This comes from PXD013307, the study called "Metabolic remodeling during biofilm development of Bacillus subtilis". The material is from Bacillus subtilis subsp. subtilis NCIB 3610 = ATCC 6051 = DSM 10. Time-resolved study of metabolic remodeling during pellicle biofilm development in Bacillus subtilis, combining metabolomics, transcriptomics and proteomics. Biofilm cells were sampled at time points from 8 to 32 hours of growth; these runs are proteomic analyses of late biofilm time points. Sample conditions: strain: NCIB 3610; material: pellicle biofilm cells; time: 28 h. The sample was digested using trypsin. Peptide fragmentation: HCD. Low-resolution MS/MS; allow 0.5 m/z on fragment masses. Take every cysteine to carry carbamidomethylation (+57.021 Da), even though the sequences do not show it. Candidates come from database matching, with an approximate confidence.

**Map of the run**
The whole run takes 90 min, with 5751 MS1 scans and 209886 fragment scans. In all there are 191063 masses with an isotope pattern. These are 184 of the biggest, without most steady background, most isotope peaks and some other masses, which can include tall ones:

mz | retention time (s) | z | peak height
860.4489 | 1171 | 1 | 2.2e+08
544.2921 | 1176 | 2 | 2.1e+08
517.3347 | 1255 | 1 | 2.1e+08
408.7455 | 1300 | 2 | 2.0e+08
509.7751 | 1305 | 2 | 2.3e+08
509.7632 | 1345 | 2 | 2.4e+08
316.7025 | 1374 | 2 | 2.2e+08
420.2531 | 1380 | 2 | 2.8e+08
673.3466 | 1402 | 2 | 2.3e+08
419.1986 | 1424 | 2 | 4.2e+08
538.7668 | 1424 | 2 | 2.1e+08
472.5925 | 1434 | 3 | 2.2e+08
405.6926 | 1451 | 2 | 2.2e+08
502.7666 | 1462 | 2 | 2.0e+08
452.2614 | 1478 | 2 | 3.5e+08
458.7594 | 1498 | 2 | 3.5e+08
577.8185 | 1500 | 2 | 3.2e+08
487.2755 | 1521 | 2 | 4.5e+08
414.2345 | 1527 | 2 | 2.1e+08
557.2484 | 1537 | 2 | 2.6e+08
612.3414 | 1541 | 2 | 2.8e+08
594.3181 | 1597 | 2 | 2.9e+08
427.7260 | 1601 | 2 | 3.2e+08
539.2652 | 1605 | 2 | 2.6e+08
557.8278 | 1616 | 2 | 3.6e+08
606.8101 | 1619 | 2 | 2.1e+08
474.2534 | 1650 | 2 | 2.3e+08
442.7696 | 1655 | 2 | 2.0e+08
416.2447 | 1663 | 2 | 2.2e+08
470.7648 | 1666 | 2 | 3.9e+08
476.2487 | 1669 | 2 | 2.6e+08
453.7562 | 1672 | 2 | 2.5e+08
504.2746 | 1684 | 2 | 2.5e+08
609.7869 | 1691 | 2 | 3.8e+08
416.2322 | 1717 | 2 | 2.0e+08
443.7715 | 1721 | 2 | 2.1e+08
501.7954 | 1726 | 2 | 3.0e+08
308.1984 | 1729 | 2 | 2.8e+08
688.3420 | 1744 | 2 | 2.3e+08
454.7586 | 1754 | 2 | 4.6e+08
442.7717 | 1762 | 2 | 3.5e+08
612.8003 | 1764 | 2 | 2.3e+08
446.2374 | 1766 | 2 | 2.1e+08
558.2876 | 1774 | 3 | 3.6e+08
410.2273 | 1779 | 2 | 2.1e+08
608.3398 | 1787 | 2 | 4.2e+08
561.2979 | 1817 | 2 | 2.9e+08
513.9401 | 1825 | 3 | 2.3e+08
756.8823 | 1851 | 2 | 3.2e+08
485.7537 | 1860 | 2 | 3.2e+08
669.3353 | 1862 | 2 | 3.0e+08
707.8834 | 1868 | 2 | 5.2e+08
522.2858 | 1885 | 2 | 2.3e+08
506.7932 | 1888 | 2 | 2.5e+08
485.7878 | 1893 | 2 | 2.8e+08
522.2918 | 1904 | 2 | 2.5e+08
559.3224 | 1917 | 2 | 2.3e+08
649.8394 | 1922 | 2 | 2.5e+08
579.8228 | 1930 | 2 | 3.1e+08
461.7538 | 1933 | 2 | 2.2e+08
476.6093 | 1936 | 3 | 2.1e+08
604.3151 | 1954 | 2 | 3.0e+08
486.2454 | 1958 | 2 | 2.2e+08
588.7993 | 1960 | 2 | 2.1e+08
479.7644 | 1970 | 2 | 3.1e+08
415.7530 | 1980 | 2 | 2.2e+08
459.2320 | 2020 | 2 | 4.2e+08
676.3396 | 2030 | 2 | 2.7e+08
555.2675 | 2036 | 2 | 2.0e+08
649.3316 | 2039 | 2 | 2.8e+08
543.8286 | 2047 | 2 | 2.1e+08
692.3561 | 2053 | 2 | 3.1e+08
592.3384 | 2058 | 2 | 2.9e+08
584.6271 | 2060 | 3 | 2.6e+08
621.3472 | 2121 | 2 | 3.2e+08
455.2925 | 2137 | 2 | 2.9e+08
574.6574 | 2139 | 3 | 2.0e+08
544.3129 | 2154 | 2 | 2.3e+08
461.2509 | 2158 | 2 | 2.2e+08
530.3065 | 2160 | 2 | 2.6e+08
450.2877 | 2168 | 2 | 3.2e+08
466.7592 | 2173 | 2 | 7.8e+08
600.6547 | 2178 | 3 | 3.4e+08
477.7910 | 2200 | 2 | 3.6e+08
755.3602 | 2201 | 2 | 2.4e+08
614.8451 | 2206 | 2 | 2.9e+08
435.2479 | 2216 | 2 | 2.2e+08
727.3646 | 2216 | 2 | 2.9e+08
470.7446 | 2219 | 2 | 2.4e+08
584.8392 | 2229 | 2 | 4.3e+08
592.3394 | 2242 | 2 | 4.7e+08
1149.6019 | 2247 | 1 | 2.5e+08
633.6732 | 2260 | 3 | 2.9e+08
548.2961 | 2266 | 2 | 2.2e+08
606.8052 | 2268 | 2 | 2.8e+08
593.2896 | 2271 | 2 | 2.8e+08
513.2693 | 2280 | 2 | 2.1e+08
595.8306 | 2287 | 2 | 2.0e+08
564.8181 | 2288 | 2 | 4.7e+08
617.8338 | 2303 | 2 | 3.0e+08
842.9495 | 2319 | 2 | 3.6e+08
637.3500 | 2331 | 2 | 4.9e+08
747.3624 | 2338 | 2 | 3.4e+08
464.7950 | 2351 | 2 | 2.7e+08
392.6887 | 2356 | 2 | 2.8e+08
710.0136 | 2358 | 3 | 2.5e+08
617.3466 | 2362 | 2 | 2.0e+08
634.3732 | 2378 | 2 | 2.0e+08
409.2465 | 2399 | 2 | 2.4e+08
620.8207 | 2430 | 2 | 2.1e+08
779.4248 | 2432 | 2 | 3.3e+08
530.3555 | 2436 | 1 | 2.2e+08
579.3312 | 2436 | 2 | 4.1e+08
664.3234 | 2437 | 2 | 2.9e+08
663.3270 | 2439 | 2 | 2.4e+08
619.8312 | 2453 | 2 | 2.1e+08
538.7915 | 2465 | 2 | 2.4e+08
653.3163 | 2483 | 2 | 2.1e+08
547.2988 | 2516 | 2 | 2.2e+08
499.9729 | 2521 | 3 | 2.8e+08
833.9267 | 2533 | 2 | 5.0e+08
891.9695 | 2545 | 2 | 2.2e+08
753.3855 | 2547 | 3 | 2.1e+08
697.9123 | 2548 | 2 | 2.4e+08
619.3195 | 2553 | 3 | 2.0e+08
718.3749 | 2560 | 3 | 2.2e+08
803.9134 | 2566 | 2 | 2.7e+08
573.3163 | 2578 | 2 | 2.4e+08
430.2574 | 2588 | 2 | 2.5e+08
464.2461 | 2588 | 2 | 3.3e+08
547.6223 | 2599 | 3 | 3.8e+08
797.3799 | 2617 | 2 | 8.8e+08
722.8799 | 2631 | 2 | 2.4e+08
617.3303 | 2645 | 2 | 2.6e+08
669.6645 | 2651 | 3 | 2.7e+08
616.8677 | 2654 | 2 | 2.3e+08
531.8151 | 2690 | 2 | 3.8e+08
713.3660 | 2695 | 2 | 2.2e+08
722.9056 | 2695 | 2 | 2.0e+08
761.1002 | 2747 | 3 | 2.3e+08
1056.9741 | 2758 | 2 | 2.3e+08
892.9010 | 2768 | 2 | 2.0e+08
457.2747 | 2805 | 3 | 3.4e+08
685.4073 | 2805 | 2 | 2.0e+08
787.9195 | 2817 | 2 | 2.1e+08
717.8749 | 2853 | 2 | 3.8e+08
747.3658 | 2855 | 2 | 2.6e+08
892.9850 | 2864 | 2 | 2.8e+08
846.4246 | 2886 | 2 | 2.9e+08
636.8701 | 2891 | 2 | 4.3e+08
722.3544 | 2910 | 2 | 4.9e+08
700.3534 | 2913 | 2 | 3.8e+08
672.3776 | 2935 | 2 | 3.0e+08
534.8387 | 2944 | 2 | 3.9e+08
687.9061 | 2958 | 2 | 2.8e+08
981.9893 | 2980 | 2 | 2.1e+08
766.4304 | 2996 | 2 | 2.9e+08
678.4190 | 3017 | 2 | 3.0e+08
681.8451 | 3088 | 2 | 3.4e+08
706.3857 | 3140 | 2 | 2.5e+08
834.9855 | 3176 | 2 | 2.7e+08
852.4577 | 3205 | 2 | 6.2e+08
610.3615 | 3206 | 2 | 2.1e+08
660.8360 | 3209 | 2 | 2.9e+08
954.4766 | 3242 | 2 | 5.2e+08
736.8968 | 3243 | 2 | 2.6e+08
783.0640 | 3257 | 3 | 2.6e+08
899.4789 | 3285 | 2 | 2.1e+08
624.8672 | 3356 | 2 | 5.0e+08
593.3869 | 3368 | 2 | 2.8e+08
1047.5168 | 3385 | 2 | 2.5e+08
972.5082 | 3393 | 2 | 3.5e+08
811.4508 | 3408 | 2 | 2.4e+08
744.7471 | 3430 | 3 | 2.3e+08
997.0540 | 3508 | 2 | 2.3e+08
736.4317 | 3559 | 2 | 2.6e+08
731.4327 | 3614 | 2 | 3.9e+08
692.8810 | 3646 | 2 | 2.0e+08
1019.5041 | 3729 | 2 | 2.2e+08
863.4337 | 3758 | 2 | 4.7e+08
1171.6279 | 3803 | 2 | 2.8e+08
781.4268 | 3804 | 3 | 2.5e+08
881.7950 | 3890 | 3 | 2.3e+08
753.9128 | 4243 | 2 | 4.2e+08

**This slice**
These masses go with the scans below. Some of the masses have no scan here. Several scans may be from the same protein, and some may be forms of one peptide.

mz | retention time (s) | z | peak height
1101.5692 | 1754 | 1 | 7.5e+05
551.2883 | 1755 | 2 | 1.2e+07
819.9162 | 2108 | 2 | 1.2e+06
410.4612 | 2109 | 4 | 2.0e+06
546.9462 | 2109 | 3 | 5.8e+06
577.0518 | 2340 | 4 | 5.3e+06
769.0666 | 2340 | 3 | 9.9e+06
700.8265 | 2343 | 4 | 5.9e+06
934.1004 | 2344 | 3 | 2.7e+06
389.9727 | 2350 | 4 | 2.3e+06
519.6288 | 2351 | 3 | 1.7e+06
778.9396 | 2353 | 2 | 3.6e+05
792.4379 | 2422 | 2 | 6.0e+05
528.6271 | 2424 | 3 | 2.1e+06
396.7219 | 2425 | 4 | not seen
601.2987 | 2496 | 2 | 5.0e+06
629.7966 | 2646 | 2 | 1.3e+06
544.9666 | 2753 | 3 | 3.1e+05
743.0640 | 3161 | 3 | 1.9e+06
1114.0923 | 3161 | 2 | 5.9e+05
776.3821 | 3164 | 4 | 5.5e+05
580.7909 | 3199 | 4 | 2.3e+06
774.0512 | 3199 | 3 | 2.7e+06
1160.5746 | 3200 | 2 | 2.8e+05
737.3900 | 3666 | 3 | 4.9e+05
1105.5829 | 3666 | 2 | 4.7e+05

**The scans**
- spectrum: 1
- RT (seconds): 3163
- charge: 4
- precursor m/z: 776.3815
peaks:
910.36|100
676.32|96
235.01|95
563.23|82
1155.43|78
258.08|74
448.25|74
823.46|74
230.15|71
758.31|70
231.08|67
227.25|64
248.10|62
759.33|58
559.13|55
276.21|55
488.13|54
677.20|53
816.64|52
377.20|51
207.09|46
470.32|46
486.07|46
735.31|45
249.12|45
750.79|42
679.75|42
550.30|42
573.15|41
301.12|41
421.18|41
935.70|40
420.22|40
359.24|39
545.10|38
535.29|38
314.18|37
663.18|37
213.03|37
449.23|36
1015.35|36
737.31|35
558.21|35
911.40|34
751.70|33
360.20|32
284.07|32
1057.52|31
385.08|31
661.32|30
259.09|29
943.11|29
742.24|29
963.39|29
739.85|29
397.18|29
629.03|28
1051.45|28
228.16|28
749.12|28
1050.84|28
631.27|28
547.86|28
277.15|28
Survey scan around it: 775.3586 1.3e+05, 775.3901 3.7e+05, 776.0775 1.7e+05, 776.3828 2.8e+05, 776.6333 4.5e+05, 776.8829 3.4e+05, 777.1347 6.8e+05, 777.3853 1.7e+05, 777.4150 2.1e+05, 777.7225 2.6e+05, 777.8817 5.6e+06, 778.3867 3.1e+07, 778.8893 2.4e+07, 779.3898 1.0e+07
Match: QFTQALSTAAQHPHMPIADFSFLDATEK (prob. 90%)
Assignments: a2 = 248.10; y2 or b2 = 276.21; y3 or b3 = 377.20; y4 = 448.25; y5 = 563.23; y6 = 676.32; y6 M+1 = 677.20; y7 = 823.46; y8 = 910.36; y8 M+1 = 911.40; y26^3 or b26^3 = 943.11; y9 = 1057.52

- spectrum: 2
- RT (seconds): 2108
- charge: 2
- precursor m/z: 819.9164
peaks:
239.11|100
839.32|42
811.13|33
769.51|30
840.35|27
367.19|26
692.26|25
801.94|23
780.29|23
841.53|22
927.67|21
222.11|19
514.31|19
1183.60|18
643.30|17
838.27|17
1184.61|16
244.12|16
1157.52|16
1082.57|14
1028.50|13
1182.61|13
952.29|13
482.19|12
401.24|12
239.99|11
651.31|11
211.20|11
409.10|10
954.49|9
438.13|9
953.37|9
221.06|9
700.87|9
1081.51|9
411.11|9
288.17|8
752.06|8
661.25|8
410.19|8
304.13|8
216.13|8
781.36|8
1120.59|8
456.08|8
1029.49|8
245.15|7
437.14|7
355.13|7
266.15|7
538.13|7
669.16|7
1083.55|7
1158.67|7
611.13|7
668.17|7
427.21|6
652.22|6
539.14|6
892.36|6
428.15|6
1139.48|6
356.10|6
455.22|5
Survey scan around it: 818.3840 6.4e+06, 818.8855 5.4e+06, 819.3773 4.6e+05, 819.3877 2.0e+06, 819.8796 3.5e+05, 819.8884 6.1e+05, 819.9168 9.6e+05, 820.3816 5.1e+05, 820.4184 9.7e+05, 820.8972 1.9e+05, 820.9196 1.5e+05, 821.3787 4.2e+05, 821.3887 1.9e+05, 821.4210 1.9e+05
Match: THQDETFHELLIR (prob. 99%)
Assignments: a2 = 211.20; b2-18 = 221.06; b2 = 239.11; y2 = 288.17; b3 = 367.19; y3 = 401.24; b4 = 482.19; y4 = 514.31; b5 = 611.13; y5 = 643.30; y11^2 = 700.87; y12^2 = 769.51; y6 = 780.29; y6 M+1 = 781.36; prec-18^2 = 811.13; y7 = 927.67; y8 = 1028.50; y8 M+1 = 1029.49; y9-18 = 1139.48; y9 = 1157.52; y9 M+1 = 1158.67

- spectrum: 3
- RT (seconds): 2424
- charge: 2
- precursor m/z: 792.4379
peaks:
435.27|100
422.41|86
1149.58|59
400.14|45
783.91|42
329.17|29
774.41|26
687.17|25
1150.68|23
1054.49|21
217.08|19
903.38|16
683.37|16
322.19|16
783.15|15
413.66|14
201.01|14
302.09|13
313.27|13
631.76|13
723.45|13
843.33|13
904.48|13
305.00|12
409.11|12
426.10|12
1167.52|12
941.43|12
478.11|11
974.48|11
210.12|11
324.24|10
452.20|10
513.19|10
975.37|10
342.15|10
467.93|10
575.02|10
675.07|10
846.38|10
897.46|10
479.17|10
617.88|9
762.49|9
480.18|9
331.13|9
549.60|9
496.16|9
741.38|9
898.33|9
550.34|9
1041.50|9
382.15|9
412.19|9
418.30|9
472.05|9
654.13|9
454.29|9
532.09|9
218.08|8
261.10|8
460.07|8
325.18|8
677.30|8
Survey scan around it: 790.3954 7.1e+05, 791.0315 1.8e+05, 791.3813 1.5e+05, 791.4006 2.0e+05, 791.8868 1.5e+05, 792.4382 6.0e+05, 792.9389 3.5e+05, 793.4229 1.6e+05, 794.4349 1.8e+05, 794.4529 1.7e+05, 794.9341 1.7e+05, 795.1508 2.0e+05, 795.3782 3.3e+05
Match: SIQAIIDRHDIFR (prob. 99%)
Assignments: b2 = 201.01; y2 = 322.19; b3 = 329.17; b4-18 = 382.15; b4 = 400.14; y6^2 = 422.41; y3 = 435.27; b5-17 = 496.16; b5 = 513.19; y4 = 550.34; y5 = 687.17; b7-18 = 723.45; b7 = 741.38; y6 = 843.33; b8 = 897.46; y7-17 = 941.43; y8-17 = 1054.49; b10 = 1149.58; b10 M+1 = 1150.68

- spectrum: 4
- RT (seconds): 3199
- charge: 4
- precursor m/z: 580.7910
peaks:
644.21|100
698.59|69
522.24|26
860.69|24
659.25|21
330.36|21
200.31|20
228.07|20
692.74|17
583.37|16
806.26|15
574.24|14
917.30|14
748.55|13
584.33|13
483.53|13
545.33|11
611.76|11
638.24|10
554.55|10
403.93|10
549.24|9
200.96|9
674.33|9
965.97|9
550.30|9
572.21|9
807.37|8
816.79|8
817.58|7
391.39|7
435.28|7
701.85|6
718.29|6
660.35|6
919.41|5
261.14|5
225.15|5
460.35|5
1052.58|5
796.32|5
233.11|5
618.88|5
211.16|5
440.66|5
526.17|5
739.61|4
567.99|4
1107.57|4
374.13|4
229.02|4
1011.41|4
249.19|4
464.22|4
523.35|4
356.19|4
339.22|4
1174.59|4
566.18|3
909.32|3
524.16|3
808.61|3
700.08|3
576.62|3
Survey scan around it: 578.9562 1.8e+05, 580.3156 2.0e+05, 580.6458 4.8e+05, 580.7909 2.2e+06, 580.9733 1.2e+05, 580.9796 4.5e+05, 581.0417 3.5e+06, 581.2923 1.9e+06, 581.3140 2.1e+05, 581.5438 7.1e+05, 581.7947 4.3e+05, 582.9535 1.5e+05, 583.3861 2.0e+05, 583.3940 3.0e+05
Match: NIYPLSHMQEGMLFHSFLR (prob. 99%)
Assignments: b2 = 228.07; y5^2 = 330.36; b3-17 = 374.13; y6^2 = 403.93; y3 = 435.28; y4 = 522.24; y4 M+1 = 523.35; y9-18^2 or y13^3 = 545.33; y9^2 = 554.55; y14^3 = 574.24; b5-18 = 583.37; y15^3 = 611.76; y10^2 = 618.88; y16^3 = 644.21; y5 = 659.25; y5 M+1 = 660.35; y17^3 = 698.59; y12^2 = 748.55; y6 = 806.26; y13^2 = 816.79; y14^2 = 860.69; y15^2 = 917.30; y7 = 919.41; y16^2 = 965.97; y9 = 1107.57

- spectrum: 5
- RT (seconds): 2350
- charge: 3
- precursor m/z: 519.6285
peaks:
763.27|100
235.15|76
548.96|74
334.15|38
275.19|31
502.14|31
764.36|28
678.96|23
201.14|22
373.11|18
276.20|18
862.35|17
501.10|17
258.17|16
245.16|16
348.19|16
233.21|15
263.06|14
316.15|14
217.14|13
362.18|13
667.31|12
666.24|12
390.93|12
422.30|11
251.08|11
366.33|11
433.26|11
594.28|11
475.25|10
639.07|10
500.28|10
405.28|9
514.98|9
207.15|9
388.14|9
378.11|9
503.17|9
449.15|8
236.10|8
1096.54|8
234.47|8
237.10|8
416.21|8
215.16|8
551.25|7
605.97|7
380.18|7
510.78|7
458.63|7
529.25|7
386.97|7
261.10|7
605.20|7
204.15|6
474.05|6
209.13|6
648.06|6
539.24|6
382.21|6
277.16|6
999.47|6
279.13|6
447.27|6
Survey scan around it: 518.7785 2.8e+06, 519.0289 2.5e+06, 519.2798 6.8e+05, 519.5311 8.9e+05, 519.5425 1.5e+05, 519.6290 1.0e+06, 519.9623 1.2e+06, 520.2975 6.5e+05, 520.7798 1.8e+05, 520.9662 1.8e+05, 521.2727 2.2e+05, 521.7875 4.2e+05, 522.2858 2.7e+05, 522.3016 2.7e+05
Match: TVFLPHVPHLSGPR (prob. 99%)
Assignments: b2 = 201.14; y9^3 or y6^2 = 334.15; b6^2 or b3 = 348.19; y10^3 = 366.33; y7-18^2 = 373.11; y7^2 = 382.21; y4 = 416.21; y9^2 = 500.28; b9^2 = 514.98; y5 = 529.25; y10^2 = 548.96; y11^2 = 605.20; y6 = 666.24; a6 = 667.31; y12^2 = 678.96; y7 = 763.27; y7 M+1 = 764.36; y8 = 862.35; y9 = 999.47; y10 = 1096.54

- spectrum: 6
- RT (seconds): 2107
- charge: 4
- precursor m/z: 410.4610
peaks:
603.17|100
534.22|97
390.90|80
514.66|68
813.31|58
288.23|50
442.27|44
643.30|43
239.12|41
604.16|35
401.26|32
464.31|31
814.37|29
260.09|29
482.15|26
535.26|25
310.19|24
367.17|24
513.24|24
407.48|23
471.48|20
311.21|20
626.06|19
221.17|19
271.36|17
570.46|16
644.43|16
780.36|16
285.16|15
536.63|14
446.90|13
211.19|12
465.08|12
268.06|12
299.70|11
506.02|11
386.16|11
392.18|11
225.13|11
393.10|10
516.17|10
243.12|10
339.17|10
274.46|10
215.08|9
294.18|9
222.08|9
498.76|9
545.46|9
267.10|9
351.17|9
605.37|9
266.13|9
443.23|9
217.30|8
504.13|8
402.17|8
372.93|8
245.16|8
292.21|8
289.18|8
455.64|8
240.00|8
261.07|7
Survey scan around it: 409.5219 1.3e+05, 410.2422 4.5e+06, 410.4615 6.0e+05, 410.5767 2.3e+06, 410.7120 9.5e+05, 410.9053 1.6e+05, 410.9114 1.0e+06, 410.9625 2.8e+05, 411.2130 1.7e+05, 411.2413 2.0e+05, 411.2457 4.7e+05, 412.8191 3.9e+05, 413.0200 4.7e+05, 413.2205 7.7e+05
The same neutral mass as scan 2, at another charge and at about the same time. Shared peaks include scan 2's b2, b3, b4, y2, y3 and y5.
Match: THQDETFHELLIR (prob. 99%)
Assignments: b2 = 239.12; y2 = 288.23; a3 = 339.17; b3 = 367.17; y6^2 = 390.90; y3 = 401.26; y3 M+1 = 402.17; y7^2 = 464.31; b4 = 482.15; b8^2 = 498.76; y8^2 = 514.66; y5 = 643.30; y5 M+1 = 644.43

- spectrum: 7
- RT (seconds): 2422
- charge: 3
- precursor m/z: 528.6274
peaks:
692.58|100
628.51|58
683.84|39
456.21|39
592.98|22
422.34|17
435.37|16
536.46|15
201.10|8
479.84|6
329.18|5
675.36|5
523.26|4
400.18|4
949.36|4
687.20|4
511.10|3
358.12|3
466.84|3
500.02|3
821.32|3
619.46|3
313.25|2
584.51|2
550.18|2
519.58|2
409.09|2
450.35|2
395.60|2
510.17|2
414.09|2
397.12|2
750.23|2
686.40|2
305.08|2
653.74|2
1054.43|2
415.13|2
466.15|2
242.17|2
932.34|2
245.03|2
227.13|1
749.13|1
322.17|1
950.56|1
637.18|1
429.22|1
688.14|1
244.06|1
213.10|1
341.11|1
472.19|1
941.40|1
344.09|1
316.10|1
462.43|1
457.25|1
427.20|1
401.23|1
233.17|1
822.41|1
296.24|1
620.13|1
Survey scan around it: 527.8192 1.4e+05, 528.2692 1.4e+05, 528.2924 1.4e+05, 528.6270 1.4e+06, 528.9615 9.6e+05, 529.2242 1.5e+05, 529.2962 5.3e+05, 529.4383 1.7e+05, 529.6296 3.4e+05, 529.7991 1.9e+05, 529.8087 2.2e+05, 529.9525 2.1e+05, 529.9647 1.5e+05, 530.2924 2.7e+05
The same neutral mass as scan 3, in a different charge state and at about the same time. The peaks in common include scan 3's b2, b3, b4, y3, y4, y5 and y6^2.
Match: SIQAIIDRHDIFR (prob. 99%)
Assignments: b2 = 201.10; b3 = 329.18; y8^3 = 358.12; y9^3 = 395.60; b4 = 400.18; b4 M+1 = 401.23; y6^2 = 422.34; y3 = 435.37; y7^2 = 479.84; y8^2 = 536.46; y4 = 550.18; y9^2 = 592.98; y10-18^2 = 619.46; y10^2 = 628.51; y11-18^2 or y11-17^2 = 683.84; y5 = 687.20; y5 M+1 = 688.14; y11^2 = 692.58

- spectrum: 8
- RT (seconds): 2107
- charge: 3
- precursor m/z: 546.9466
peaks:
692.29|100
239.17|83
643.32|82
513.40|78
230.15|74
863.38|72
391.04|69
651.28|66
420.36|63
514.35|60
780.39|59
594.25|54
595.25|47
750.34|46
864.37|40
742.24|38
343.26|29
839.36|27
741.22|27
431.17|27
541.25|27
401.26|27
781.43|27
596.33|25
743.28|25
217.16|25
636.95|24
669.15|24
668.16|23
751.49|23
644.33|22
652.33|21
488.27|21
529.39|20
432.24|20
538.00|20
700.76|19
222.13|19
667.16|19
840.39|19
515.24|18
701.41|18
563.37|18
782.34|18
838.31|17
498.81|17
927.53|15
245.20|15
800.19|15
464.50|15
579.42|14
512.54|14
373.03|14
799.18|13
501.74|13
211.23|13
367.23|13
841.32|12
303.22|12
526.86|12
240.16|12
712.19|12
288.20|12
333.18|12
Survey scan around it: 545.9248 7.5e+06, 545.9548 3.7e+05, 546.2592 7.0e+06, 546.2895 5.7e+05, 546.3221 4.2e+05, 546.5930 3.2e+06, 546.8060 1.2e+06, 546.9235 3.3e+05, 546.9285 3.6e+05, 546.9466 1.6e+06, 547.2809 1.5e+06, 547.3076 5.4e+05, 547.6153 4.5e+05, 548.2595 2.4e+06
Same neutral mass as scan 2, at another charge and at about the same time. Shared peaks include scan 2's b2, b3, y2, y3, y5, y6, y7 and y11^2.
Match: THQDETFHELLIR (prob. 99%)
Assignments: b2 = 239.17; y2 = 288.20; b3 = 367.23; y6^2 = 391.04; y3 = 401.26; y7^2 = 464.50; b8^2 = 498.81; y12^3 = 513.40; prec-18^3 = 541.25; b9^2 = 563.37; y9^2 = 579.42; y10^2 = 636.95; y5 = 643.32; y5 M+1 = 644.33; y11^2 = 700.76; b6 = 712.19; y6 = 780.39; y6 M+1 = 781.43; y7 = 927.53

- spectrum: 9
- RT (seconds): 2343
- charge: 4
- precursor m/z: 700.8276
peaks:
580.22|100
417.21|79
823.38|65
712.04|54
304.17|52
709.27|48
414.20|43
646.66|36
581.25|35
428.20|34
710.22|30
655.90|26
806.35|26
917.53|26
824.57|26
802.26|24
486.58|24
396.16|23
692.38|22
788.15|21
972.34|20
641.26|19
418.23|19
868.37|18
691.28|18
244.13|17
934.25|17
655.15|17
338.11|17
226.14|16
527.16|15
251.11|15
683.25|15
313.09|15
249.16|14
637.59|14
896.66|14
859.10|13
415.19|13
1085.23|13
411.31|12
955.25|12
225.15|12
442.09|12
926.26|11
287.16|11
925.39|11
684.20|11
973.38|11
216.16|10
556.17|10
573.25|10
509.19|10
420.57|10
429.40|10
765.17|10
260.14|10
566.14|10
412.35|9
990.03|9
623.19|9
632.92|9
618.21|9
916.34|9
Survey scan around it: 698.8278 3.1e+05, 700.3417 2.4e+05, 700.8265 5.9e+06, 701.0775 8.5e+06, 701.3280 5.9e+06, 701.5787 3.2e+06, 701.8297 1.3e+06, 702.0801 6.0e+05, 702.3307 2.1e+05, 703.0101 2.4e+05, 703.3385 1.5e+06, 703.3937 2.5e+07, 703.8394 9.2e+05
Match: EFHLNSEDISHLPTNDQNEYIER (prob. 99%)
Assignments: a2 = 249.16; y2 = 304.17; b3-18 = 396.16; b3 = 414.20; b3 M+1 = 415.19; y3 = 417.21; y3 M+1 = 418.23; b4-18 = 509.19; b4 = 527.16; y4 = 580.22; y4 M+1 = 581.25; b5 = 641.26; y5-18 = 691.28; y5 = 709.27; b12^2 = 712.04; y6 = 823.38; y6 M+1 = 824.57; b15^2 = 868.37; b16-18^2 = 916.34; b16^2 = 925.39; b8 = 972.34; b8 M+1 = 973.38

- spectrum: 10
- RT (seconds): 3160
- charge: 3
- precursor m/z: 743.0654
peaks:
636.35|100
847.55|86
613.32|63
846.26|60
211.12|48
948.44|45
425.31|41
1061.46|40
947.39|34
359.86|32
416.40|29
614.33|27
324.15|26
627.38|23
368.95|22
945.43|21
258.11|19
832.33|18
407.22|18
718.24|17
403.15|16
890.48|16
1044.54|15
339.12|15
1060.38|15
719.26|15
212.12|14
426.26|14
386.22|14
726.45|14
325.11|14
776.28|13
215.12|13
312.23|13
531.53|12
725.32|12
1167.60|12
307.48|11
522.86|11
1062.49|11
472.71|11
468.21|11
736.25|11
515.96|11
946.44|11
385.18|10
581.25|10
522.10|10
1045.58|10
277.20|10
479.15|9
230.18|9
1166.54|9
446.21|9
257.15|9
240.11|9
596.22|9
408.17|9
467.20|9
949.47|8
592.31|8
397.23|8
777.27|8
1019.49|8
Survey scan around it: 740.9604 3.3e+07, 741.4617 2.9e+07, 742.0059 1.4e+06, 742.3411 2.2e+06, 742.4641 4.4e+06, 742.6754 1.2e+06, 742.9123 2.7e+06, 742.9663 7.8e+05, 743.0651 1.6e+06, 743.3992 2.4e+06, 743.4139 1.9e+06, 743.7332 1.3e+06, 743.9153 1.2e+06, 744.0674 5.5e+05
Match: QELIDHIIVFENYPLQQK (prob. 99%)
Assignments: y2-18 = 257.15; b2 = 258.11; y3-18 = 385.18; y3 = 403.15; b7^2 = 425.31; b4-17 = 467.20; b9^2 = 531.53; b5-18 = 581.25; y5 = 613.32; y5 M+1 = 614.33; b12^2 = 726.45; b6 = 736.25; y6 = 776.28; y6 M+1 = 777.27; b7-17 = 832.33; b14-18^2 = 847.55; y7 = 890.48; b8-17 = 945.43; b8-17 M+1 = 946.44; y8 = 1019.49; b9 = 1061.46; b9 M+1 = 1062.49; y9 = 1166.54

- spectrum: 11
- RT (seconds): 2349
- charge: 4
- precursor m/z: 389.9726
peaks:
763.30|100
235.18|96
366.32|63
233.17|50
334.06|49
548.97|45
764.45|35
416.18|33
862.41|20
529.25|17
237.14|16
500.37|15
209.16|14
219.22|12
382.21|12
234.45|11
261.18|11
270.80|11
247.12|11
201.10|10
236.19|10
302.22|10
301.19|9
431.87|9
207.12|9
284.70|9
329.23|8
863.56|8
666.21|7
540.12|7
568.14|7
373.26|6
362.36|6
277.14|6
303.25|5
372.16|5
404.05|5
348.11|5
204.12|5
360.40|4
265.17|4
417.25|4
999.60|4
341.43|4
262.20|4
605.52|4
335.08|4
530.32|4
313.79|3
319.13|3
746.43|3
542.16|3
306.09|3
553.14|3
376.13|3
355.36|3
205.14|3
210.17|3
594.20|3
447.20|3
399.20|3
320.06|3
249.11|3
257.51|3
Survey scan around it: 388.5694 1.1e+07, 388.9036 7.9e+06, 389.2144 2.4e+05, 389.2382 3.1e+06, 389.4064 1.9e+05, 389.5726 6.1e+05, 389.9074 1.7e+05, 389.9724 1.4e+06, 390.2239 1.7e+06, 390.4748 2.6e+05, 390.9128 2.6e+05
Same neutral mass as scan 5, in a different charge state and at about the same time. Shared peaks include that scan's y5, y7, y7^2, y8, y9, y9^2, y10^2 and y10^3.
Match: TVFLPHVPHLSGPR (prob. 99%)
Assignments: b2 = 201.10; y5^2 = 265.17; y3 = 329.23; y9^3 = 334.06; b3 = 348.11; y10^3 = 366.32; y7^2 = 382.21; y4-17 = 399.20; y4 = 416.18; y4 M+1 = 417.25; y8^2 = 431.87; y9^2 = 500.37; y5 = 529.25; y10^2 = 548.97; y7 = 763.30; y7 M+1 = 764.45; y8 = 862.41; y8 M+1 = 863.56; y9 = 999.60

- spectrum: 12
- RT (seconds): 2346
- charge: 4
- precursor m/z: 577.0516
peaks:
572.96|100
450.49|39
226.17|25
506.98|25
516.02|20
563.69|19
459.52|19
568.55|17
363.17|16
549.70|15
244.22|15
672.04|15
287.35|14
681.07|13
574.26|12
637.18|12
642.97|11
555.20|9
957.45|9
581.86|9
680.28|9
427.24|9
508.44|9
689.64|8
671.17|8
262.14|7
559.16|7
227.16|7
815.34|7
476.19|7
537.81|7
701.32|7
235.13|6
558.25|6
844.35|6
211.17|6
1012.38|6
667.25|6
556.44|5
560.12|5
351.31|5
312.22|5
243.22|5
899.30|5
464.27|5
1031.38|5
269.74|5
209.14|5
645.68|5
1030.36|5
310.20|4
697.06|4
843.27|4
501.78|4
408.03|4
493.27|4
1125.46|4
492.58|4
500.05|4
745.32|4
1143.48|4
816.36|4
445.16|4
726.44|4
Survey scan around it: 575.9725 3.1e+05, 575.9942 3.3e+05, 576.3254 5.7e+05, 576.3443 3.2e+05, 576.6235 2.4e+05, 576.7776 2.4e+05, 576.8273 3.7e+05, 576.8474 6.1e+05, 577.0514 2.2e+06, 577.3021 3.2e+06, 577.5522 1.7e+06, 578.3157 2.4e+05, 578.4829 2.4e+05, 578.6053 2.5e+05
Match: ESYHREDLIFSLNKPLTDK (prob. 99%)
Assignments: y2-18 = 244.22; y2 = 262.14; y5^2 = 287.35; y3 = 363.17; b7-18^2 = 450.49; b7^2 = 459.52; y4 = 476.19; y9^2 = 508.44; b8^2 = 516.02; y5-18 = 555.20; b9-18^2 or b9-17^2 = 563.69; y10^2 = 581.86; b11-18^2 = 680.28; y6 = 701.32; y7 = 815.34; y7 M+1 = 816.36; b7-18 = 899.30; b8-18 = 1012.38; b8 = 1030.36; b9 = 1143.48

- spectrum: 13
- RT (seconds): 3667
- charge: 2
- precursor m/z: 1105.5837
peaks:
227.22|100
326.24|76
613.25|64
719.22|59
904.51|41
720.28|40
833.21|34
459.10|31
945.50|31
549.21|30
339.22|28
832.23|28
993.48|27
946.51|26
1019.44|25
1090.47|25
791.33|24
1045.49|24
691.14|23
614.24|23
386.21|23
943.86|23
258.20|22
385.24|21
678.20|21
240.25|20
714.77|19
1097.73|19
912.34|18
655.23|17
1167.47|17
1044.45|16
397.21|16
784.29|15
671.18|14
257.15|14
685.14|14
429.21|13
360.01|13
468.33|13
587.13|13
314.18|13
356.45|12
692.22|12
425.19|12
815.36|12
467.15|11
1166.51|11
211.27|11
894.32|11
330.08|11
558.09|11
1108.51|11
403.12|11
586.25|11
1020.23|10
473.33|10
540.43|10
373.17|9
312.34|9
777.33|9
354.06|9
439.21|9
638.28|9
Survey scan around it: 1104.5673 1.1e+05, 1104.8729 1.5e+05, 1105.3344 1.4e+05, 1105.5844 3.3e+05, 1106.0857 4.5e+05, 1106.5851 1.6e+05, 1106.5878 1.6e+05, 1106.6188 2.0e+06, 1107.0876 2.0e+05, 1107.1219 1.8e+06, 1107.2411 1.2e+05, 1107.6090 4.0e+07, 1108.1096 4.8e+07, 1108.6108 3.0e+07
Against scan 10, this peptide measures about 17.02 Da lighter. Recurring here: scan 10's y3, y5, y8 and y9. Shifted by that mass: scan 10's b6 to 719.22, b9 to 1044.45.
Match: (-17.03)-QELIDHIIVFENYPLQQK (prob. 98%)
Assignments: y2-18 = 257.15; a3 = 326.24; b3 = 354.06; y3 = 403.12; a4 = 439.21; b4 = 467.15; y5 = 613.25; y5 M+1 = 614.24; b6 = 719.22; b7-17 or y13^2 = 815.36; b7 = 832.23; b15^2 = 904.51; b8 = 945.50; y8 = 1019.44; b9 = 1044.45; y9 = 1166.51

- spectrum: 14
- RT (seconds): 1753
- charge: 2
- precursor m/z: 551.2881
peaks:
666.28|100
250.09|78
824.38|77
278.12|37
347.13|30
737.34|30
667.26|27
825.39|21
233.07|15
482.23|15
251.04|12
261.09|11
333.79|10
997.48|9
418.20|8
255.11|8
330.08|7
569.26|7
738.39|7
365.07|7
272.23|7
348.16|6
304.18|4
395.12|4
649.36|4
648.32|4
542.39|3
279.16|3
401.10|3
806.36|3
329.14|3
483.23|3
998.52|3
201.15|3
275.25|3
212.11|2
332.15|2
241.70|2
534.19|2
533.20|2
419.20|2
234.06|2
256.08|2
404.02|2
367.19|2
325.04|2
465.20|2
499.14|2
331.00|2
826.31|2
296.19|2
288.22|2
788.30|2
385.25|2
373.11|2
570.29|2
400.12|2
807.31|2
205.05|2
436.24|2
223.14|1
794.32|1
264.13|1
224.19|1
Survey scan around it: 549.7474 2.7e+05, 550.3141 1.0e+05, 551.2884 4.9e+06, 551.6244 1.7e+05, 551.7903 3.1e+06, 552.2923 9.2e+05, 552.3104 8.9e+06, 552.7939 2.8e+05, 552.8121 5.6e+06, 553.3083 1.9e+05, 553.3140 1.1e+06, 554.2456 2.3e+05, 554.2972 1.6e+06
Match: NYSAPSPLPR (prob. 99%)
Assignments: a2 = 250.09; y2-17 = 255.11; b2-17 = 261.09; y2 = 272.23; b2 = 278.12; y6^2 = 333.79; b3-18 = 347.13; b3 = 365.07; y3-18 = 367.19; b4-18 = 418.20; y4-17 = 465.20; y4 = 482.23; y4 M+1 = 483.23; b5 = 533.20; prec-18^2 = 542.39; y5 = 569.26; y5 M+1 = 570.29; y6-18 = 648.32; y6-17 = 649.36; y6 = 666.28; y6 M+1 = 667.26; y7 = 737.34; y7 M+1 = 738.39; y8-18 = 806.36; y8 = 824.38; y8 M+1 = 825.39

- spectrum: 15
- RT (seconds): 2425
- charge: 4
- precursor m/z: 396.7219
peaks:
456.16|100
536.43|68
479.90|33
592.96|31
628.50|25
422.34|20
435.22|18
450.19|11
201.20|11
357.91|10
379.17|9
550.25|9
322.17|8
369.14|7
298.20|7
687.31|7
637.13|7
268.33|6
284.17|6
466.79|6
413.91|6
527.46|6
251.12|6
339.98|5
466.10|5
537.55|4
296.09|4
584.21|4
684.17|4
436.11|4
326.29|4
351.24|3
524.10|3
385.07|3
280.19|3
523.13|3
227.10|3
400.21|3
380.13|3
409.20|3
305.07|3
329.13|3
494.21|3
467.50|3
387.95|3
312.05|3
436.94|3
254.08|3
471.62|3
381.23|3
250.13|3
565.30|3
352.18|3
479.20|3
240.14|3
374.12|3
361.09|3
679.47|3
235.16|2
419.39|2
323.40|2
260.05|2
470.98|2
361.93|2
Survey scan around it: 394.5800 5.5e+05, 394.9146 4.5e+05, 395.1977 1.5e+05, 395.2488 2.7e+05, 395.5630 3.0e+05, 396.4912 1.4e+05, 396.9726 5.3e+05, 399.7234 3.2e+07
Same neutral mass as scan 7, in a different charge state and at about the same time. Shared peaks include that scan's y4, y5, y6^2, y7^2, y8^2, y8^3, y9^2 and y10^2.
Match: SIQAIIDRHDIFR (prob. 99%)
Assignments: b2 = 201.20; y2 = 322.17; b3 = 329.13; y8^3 = 357.91; b4 = 400.21; y6^2 = 422.34; y3 = 435.22; y3 M+1 = 436.11; y7^2 = 479.90; y8^2 = 536.43; y4 = 550.25; y9^2 = 592.96; y10^2 = 628.50; y5 = 687.31

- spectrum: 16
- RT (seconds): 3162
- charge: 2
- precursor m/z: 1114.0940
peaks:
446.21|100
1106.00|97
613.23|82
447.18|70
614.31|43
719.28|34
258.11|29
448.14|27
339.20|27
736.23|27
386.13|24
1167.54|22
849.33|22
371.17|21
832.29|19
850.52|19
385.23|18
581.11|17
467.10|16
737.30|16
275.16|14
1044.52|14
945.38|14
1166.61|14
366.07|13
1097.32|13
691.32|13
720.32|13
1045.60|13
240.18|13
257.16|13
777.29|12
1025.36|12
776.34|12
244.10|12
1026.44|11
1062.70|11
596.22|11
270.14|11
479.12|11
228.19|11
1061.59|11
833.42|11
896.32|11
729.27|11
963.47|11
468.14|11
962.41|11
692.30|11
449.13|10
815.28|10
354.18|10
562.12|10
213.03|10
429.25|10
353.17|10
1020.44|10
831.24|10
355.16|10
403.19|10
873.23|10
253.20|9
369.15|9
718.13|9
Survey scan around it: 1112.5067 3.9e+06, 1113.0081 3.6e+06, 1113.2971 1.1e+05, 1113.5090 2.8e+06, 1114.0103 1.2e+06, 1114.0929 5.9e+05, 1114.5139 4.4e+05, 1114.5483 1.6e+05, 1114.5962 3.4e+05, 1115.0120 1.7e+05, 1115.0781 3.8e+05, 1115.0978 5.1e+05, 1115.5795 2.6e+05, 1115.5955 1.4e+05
The same neutral mass as scan 10, at another charge and at about the same time. Recurring here: that scan's b2, b6, b9, y3, y5, y6 and y9.
Match: QELIDHIIVFENYPLQQK (prob. 99%)
Assignments: y2-18 = 257.16; b2 = 258.11; y2 = 275.16; b3-18 = 353.17; b3-17 = 354.18; b3 = 371.17; y3-18 = 385.23; y3 = 403.19; y5 = 613.23; y5 M+1 = 614.31; b6-17 = 719.28; b6-17 M+1 = 720.32; b6 = 736.23; b6 M+1 = 737.30; y6 = 776.34; b7 = 849.33; b8 = 962.41; b9-17 = 1044.52; b9 = 1061.59; prec-17^2 = 1106.00; y9 = 1166.61

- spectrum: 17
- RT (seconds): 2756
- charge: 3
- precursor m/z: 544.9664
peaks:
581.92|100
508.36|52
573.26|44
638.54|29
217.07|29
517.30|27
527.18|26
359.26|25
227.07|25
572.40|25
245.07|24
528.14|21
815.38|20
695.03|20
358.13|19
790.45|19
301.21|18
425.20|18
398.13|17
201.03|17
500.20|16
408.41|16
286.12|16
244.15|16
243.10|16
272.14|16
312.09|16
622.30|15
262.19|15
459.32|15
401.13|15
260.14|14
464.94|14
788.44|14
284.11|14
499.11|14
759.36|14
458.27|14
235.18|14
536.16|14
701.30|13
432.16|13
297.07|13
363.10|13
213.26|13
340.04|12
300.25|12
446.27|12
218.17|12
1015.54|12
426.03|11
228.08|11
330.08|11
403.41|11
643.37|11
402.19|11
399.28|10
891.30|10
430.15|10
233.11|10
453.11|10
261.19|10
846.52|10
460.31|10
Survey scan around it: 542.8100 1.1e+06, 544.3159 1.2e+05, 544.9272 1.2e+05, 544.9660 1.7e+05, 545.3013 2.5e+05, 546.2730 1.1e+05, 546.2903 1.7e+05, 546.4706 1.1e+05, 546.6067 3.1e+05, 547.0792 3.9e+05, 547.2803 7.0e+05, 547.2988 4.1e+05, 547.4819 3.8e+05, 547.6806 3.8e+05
Relative to scan 12, this peptide measures about 672.30 Da lighter. Shared peaks include that scan's y2, y3, y6, y7, y9^2 and y10^2. Moved by the same mass: that scan's b8 to 358.13 (b3 here).
Match: EDLIFSLNKPLTDK (prob. 99%)
Assignments: a2 = 217.07; b2-18 = 227.07; b2 = 245.07; y2 = 262.19; a3 = 330.08; b3 = 358.13; y3 = 363.10; y7^2 = 408.41; y8^2 = 464.94; y9^2 = 508.36; y5 = 573.26; y10^2 = 581.92; y11^2 = 638.54; y12^2 = 695.03; y6 = 701.30; y7 = 815.38; y9 = 1015.54

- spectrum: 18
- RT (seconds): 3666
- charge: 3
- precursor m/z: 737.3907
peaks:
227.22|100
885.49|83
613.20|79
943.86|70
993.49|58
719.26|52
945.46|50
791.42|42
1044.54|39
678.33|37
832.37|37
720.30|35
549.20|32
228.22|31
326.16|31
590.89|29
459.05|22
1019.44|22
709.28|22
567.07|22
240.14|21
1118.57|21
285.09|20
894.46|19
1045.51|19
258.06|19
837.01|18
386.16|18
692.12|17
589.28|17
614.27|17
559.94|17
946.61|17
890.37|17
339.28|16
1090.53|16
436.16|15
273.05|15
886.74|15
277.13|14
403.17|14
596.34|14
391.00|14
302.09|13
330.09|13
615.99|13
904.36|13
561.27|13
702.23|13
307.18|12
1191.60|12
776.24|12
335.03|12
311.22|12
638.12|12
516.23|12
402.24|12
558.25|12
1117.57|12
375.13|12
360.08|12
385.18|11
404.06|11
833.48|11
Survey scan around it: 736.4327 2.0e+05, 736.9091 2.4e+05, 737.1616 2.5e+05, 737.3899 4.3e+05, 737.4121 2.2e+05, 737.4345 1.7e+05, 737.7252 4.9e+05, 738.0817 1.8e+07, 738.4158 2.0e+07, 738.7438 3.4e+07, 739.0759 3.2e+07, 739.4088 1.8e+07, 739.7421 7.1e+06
Same neutral mass as scan 13, in a different charge state and at about the same time. Shared peaks include scan 13's b6, b7, b8, b9, b15^2, y3, y5 and y8.
Match: (-17.03)-QELIDHIIVFENYPLQQK (prob. 99%)
Assignments: y2-17 = 258.06; y5^2 = 307.18; a3 = 326.16; b6^2 = 360.08; y3-18 = 385.18; y3-17 = 386.16; y3 = 403.17; y4 = 516.23; b10^2 or y5-17 = 596.34; y5 = 613.20; y5 M+1 = 614.27; b6-17 = 702.23; b6 = 719.26; y6 = 776.24; b7 = 832.37; b7 M+1 = 833.48; y7 = 890.37; b15^2 = 904.36; b8 = 945.46; b8 M+1 = 946.61; y8 = 1019.44; b9 = 1044.54; b9 M+1 = 1045.51; b10 = 1191.60

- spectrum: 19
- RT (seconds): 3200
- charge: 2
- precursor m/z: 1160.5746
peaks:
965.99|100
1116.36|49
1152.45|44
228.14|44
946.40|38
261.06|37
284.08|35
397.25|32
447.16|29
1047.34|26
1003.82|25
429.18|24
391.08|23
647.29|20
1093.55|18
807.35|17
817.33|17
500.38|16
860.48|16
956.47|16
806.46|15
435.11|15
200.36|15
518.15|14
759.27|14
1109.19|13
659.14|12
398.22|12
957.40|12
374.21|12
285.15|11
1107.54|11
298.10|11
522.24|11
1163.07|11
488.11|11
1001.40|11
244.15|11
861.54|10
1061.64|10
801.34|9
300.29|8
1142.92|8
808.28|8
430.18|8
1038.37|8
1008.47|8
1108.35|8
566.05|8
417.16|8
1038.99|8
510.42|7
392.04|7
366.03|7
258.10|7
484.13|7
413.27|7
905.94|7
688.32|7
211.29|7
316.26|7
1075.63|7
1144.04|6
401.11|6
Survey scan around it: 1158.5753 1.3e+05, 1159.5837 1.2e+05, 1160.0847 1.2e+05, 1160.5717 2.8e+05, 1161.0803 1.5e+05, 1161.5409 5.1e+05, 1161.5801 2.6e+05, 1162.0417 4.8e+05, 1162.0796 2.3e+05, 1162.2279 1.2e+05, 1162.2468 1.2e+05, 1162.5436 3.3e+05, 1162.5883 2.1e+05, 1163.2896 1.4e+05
The same neutral mass as scan 4, at another charge and at about the same time. The peaks in common include that scan's b2, y4, y6, y9 and y14^2.
Match: NIYPLSHMQEGMLFHSFLR (prob. 99%)
Assignments: b2-17 = 211.29; b2 = 228.14; b3-17 = 374.21; b3 = 391.08; b3 M+1 = 392.04; y3-18 = 417.16; b4 = 488.11; y4 = 522.24; b6 = 688.32; y6 = 806.46; b7-18 = 807.35; b7-18 M+1 = 808.28; y14^2 = 860.48; b8 = 956.47; b8 M+1 = 957.40; y9 = 1107.54; y9 M+1 = 1108.35; prec-17^2 = 1152.45

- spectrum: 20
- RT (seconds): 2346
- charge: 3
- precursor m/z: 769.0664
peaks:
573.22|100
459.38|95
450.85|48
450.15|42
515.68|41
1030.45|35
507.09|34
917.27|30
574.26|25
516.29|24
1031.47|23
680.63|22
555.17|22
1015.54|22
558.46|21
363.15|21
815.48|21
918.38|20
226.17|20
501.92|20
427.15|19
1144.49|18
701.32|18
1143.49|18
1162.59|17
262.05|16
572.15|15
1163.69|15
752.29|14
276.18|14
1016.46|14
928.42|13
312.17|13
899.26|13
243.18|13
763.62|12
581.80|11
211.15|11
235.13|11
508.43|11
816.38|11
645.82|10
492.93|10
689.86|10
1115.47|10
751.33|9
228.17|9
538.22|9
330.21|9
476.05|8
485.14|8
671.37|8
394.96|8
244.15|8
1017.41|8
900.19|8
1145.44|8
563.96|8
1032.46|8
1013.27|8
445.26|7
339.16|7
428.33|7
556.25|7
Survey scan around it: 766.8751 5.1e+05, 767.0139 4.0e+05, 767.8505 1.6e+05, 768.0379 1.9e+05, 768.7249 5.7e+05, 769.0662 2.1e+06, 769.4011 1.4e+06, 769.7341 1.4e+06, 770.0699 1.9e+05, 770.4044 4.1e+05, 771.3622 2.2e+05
The same neutral mass as scan 12, in a different charge state and at about the same time. The peaks in common include that scan's b8^2, b9, y2, y3, y6, y7, y9^2 and y10^2.
Match: ESYHREDLIFSLNKPLTDK (prob. 99%)
Assignments: y2 = 262.05; y9^3 = 339.16; y3 = 363.15; b7^2 = 459.38; y9^2 = 508.43; b8^2 = 515.68; b9^2 = 572.15; y5 = 573.22; y5 M+1 = 574.26; y10^2 = 581.80; b10^2 = 645.82; y6 = 701.32; y13^2 = 752.29; y7 = 815.48; y7 M+1 = 816.38; b7-18 = 899.26; b7-18 M+1 = 900.19; b7 = 917.27; b7 M+1 = 918.38; y8 = 928.42; y9 = 1015.54; y9 M+1 = 1016.46; b8 = 1030.45; b8 M+1 = 1031.47; b9 = 1143.49; y10 = 1162.59; y10 M+1 = 1163.69

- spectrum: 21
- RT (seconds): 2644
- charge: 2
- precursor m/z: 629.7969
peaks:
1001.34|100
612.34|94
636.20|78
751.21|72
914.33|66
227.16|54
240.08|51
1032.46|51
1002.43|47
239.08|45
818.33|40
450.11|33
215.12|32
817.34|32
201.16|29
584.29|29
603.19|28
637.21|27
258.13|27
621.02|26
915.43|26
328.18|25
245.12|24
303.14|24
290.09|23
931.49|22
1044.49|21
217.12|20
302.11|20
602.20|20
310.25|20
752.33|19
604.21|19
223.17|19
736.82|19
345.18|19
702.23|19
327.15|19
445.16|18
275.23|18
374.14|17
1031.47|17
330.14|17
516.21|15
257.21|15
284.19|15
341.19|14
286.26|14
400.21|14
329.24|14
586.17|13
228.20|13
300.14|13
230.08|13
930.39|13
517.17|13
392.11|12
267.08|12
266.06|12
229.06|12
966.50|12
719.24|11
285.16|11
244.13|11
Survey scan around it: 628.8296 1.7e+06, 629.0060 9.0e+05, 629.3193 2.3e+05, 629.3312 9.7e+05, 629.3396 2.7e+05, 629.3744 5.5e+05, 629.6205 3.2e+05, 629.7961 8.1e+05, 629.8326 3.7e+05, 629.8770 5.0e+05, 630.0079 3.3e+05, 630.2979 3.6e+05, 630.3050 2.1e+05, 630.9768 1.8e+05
Match: GSLSYDWFQR (prob. 99%)
Assignments: a3 = 230.08; b3-18 = 240.08; b3 = 258.13; y2 = 303.14; b4-18 = 327.15; b4 = 345.18; y3 = 450.11; y4 = 636.20; y4 M+1 = 637.21; y5 = 751.21; y5 M+1 = 752.33; y6 = 914.33; y6 M+1 = 915.43; y7 = 1001.34; y7 M+1 = 1002.43

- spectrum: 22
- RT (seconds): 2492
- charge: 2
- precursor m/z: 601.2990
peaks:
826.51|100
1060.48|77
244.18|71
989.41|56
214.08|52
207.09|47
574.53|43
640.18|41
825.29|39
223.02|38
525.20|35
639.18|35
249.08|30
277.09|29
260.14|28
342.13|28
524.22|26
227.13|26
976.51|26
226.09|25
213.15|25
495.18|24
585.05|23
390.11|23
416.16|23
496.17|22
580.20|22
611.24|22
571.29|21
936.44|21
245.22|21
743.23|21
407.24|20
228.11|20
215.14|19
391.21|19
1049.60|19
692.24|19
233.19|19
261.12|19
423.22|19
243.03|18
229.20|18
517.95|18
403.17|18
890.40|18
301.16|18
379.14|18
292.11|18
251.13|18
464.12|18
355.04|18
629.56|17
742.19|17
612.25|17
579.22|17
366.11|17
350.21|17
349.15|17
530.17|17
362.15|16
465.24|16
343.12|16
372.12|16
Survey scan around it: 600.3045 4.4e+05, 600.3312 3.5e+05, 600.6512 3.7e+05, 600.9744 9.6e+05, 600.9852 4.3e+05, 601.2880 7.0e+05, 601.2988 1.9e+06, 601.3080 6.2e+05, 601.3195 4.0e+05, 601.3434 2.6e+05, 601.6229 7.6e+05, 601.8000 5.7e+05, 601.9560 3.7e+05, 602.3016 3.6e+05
Match: AAAYWDTYLK (prob. 90%)
Assignments: b3 = 214.08; y2 = 260.14; a4 = 349.15; y3 = 423.22; y4 = 524.22; y8^2 = 530.17; y5 = 639.18; y6 = 825.29

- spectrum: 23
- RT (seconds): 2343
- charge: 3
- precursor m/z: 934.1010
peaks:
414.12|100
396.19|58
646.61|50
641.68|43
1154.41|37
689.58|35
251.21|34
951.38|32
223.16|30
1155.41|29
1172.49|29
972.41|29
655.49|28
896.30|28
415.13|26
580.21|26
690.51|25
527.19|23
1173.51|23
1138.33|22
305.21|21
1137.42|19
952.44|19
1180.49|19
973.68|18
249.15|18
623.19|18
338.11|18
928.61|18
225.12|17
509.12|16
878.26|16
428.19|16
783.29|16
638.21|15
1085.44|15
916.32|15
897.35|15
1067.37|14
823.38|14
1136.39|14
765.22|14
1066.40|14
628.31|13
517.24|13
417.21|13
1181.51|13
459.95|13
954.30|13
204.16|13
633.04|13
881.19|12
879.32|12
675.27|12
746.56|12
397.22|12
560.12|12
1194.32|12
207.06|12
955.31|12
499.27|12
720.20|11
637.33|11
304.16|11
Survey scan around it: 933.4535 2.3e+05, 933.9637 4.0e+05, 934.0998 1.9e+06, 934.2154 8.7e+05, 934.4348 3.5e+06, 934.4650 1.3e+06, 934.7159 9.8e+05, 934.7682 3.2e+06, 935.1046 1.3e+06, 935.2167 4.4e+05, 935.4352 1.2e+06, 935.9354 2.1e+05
Same neutral mass as scan 9, at another charge and at about the same time. Recurring here: scan 9's b3, b4, y2, y3, y4 and y6.
Match: EFHLNSEDISHLPTNDQNEYIER (prob. 99%)
Assignments: a2 = 249.15; y2 = 304.16; b3-18 = 396.19; b3-18 M+1 = 397.22; b3 = 414.12; b3 M+1 = 415.13; y3 = 417.21; a4 = 499.27; b4 = 527.19; y4 = 580.21; y10^2 = 641.68; b11^2 = 655.49; y11^2 = 689.58; y12^2 = 746.56; y6 = 823.38; y7 = 951.38; y7 M+1 = 952.44; b8 or y16^2 = 972.41; y8 = 1066.40; b9 = 1085.44; y19^2 = 1137.42; b10-18 = 1154.41; b10 = 1172.49; b10 M+1 = 1173.51; y9 = 1180.49; y9 M+1 = 1181.51; y20^2 = 1194.32

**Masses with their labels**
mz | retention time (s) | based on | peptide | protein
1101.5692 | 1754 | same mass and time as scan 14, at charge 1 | NYSAPSPLPR | ppsE
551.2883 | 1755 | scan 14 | NYSAPSPLPR | ppsE
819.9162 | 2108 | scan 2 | THQDETFHELLIR | ppsE
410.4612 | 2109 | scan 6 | THQDETFHELLIR | ppsE
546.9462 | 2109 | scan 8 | THQDETFHELLIR | ppsE
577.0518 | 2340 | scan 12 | ESYHREDLIFSLNKPLTDK | ppsE
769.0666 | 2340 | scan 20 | ESYHREDLIFSLNKPLTDK | ppsE
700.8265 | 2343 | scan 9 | EFHLNSEDISHLPTNDQNEYIER | ppsE
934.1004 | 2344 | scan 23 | EFHLNSEDISHLPTNDQNEYIER | ppsE
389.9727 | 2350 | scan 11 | TVFLPHVPHLSGPR | ppsE
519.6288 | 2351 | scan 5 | TVFLPHVPHLSGPR | ppsE
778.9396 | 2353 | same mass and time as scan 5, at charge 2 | TVFLPHVPHLSGPR | ppsE
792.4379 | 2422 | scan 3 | SIQAIIDRHDIFR | ppsE
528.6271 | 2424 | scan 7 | SIQAIIDRHDIFR | ppsE
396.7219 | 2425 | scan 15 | SIQAIIDRHDIFR | ppsE
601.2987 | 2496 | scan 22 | AAAYWDTYLK | ppsE
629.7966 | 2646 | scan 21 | GSLSYDWFQR | ppsE
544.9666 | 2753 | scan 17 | EDLIFSLNKPLTDK | ppsE
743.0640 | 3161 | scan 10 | QELIDHIIVFENYPLQQK | ppsE
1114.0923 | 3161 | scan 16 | QELIDHIIVFENYPLQQK | ppsE
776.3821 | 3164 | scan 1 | QFTQALSTAAQHPHMPIADFSFLDATEK | ppsE
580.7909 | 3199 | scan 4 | NIYPLSHMQEGMLFHSFLR | ppsE
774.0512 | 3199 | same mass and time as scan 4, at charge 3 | NIYPLSHMQEGMLFHSFLR | ppsE
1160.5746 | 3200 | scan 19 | NIYPLSHMQEGMLFHSFLR | ppsE
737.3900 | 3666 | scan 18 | (-17.03)-QELIDHIIVFENYPLQQK | ppsE
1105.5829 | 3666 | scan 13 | (-17.03)-QELIDHIIVFENYPLQQK | ppsE

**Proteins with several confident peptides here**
- Scans 1, 2, 3, 4, 5, 6, 7, 8, 9, 10, 11, 12, 13, 14, 15, 16, 17, 18, 19, 20, 21, 22 and 23: 12 peptides of Plipastatin synthase subunit E (ppsE, O31827). These scans cover residues 16-34, 50-86, 94-116, 205-224, 232-250, 316-328, 355-372 and 431-458 of its 1279 residues.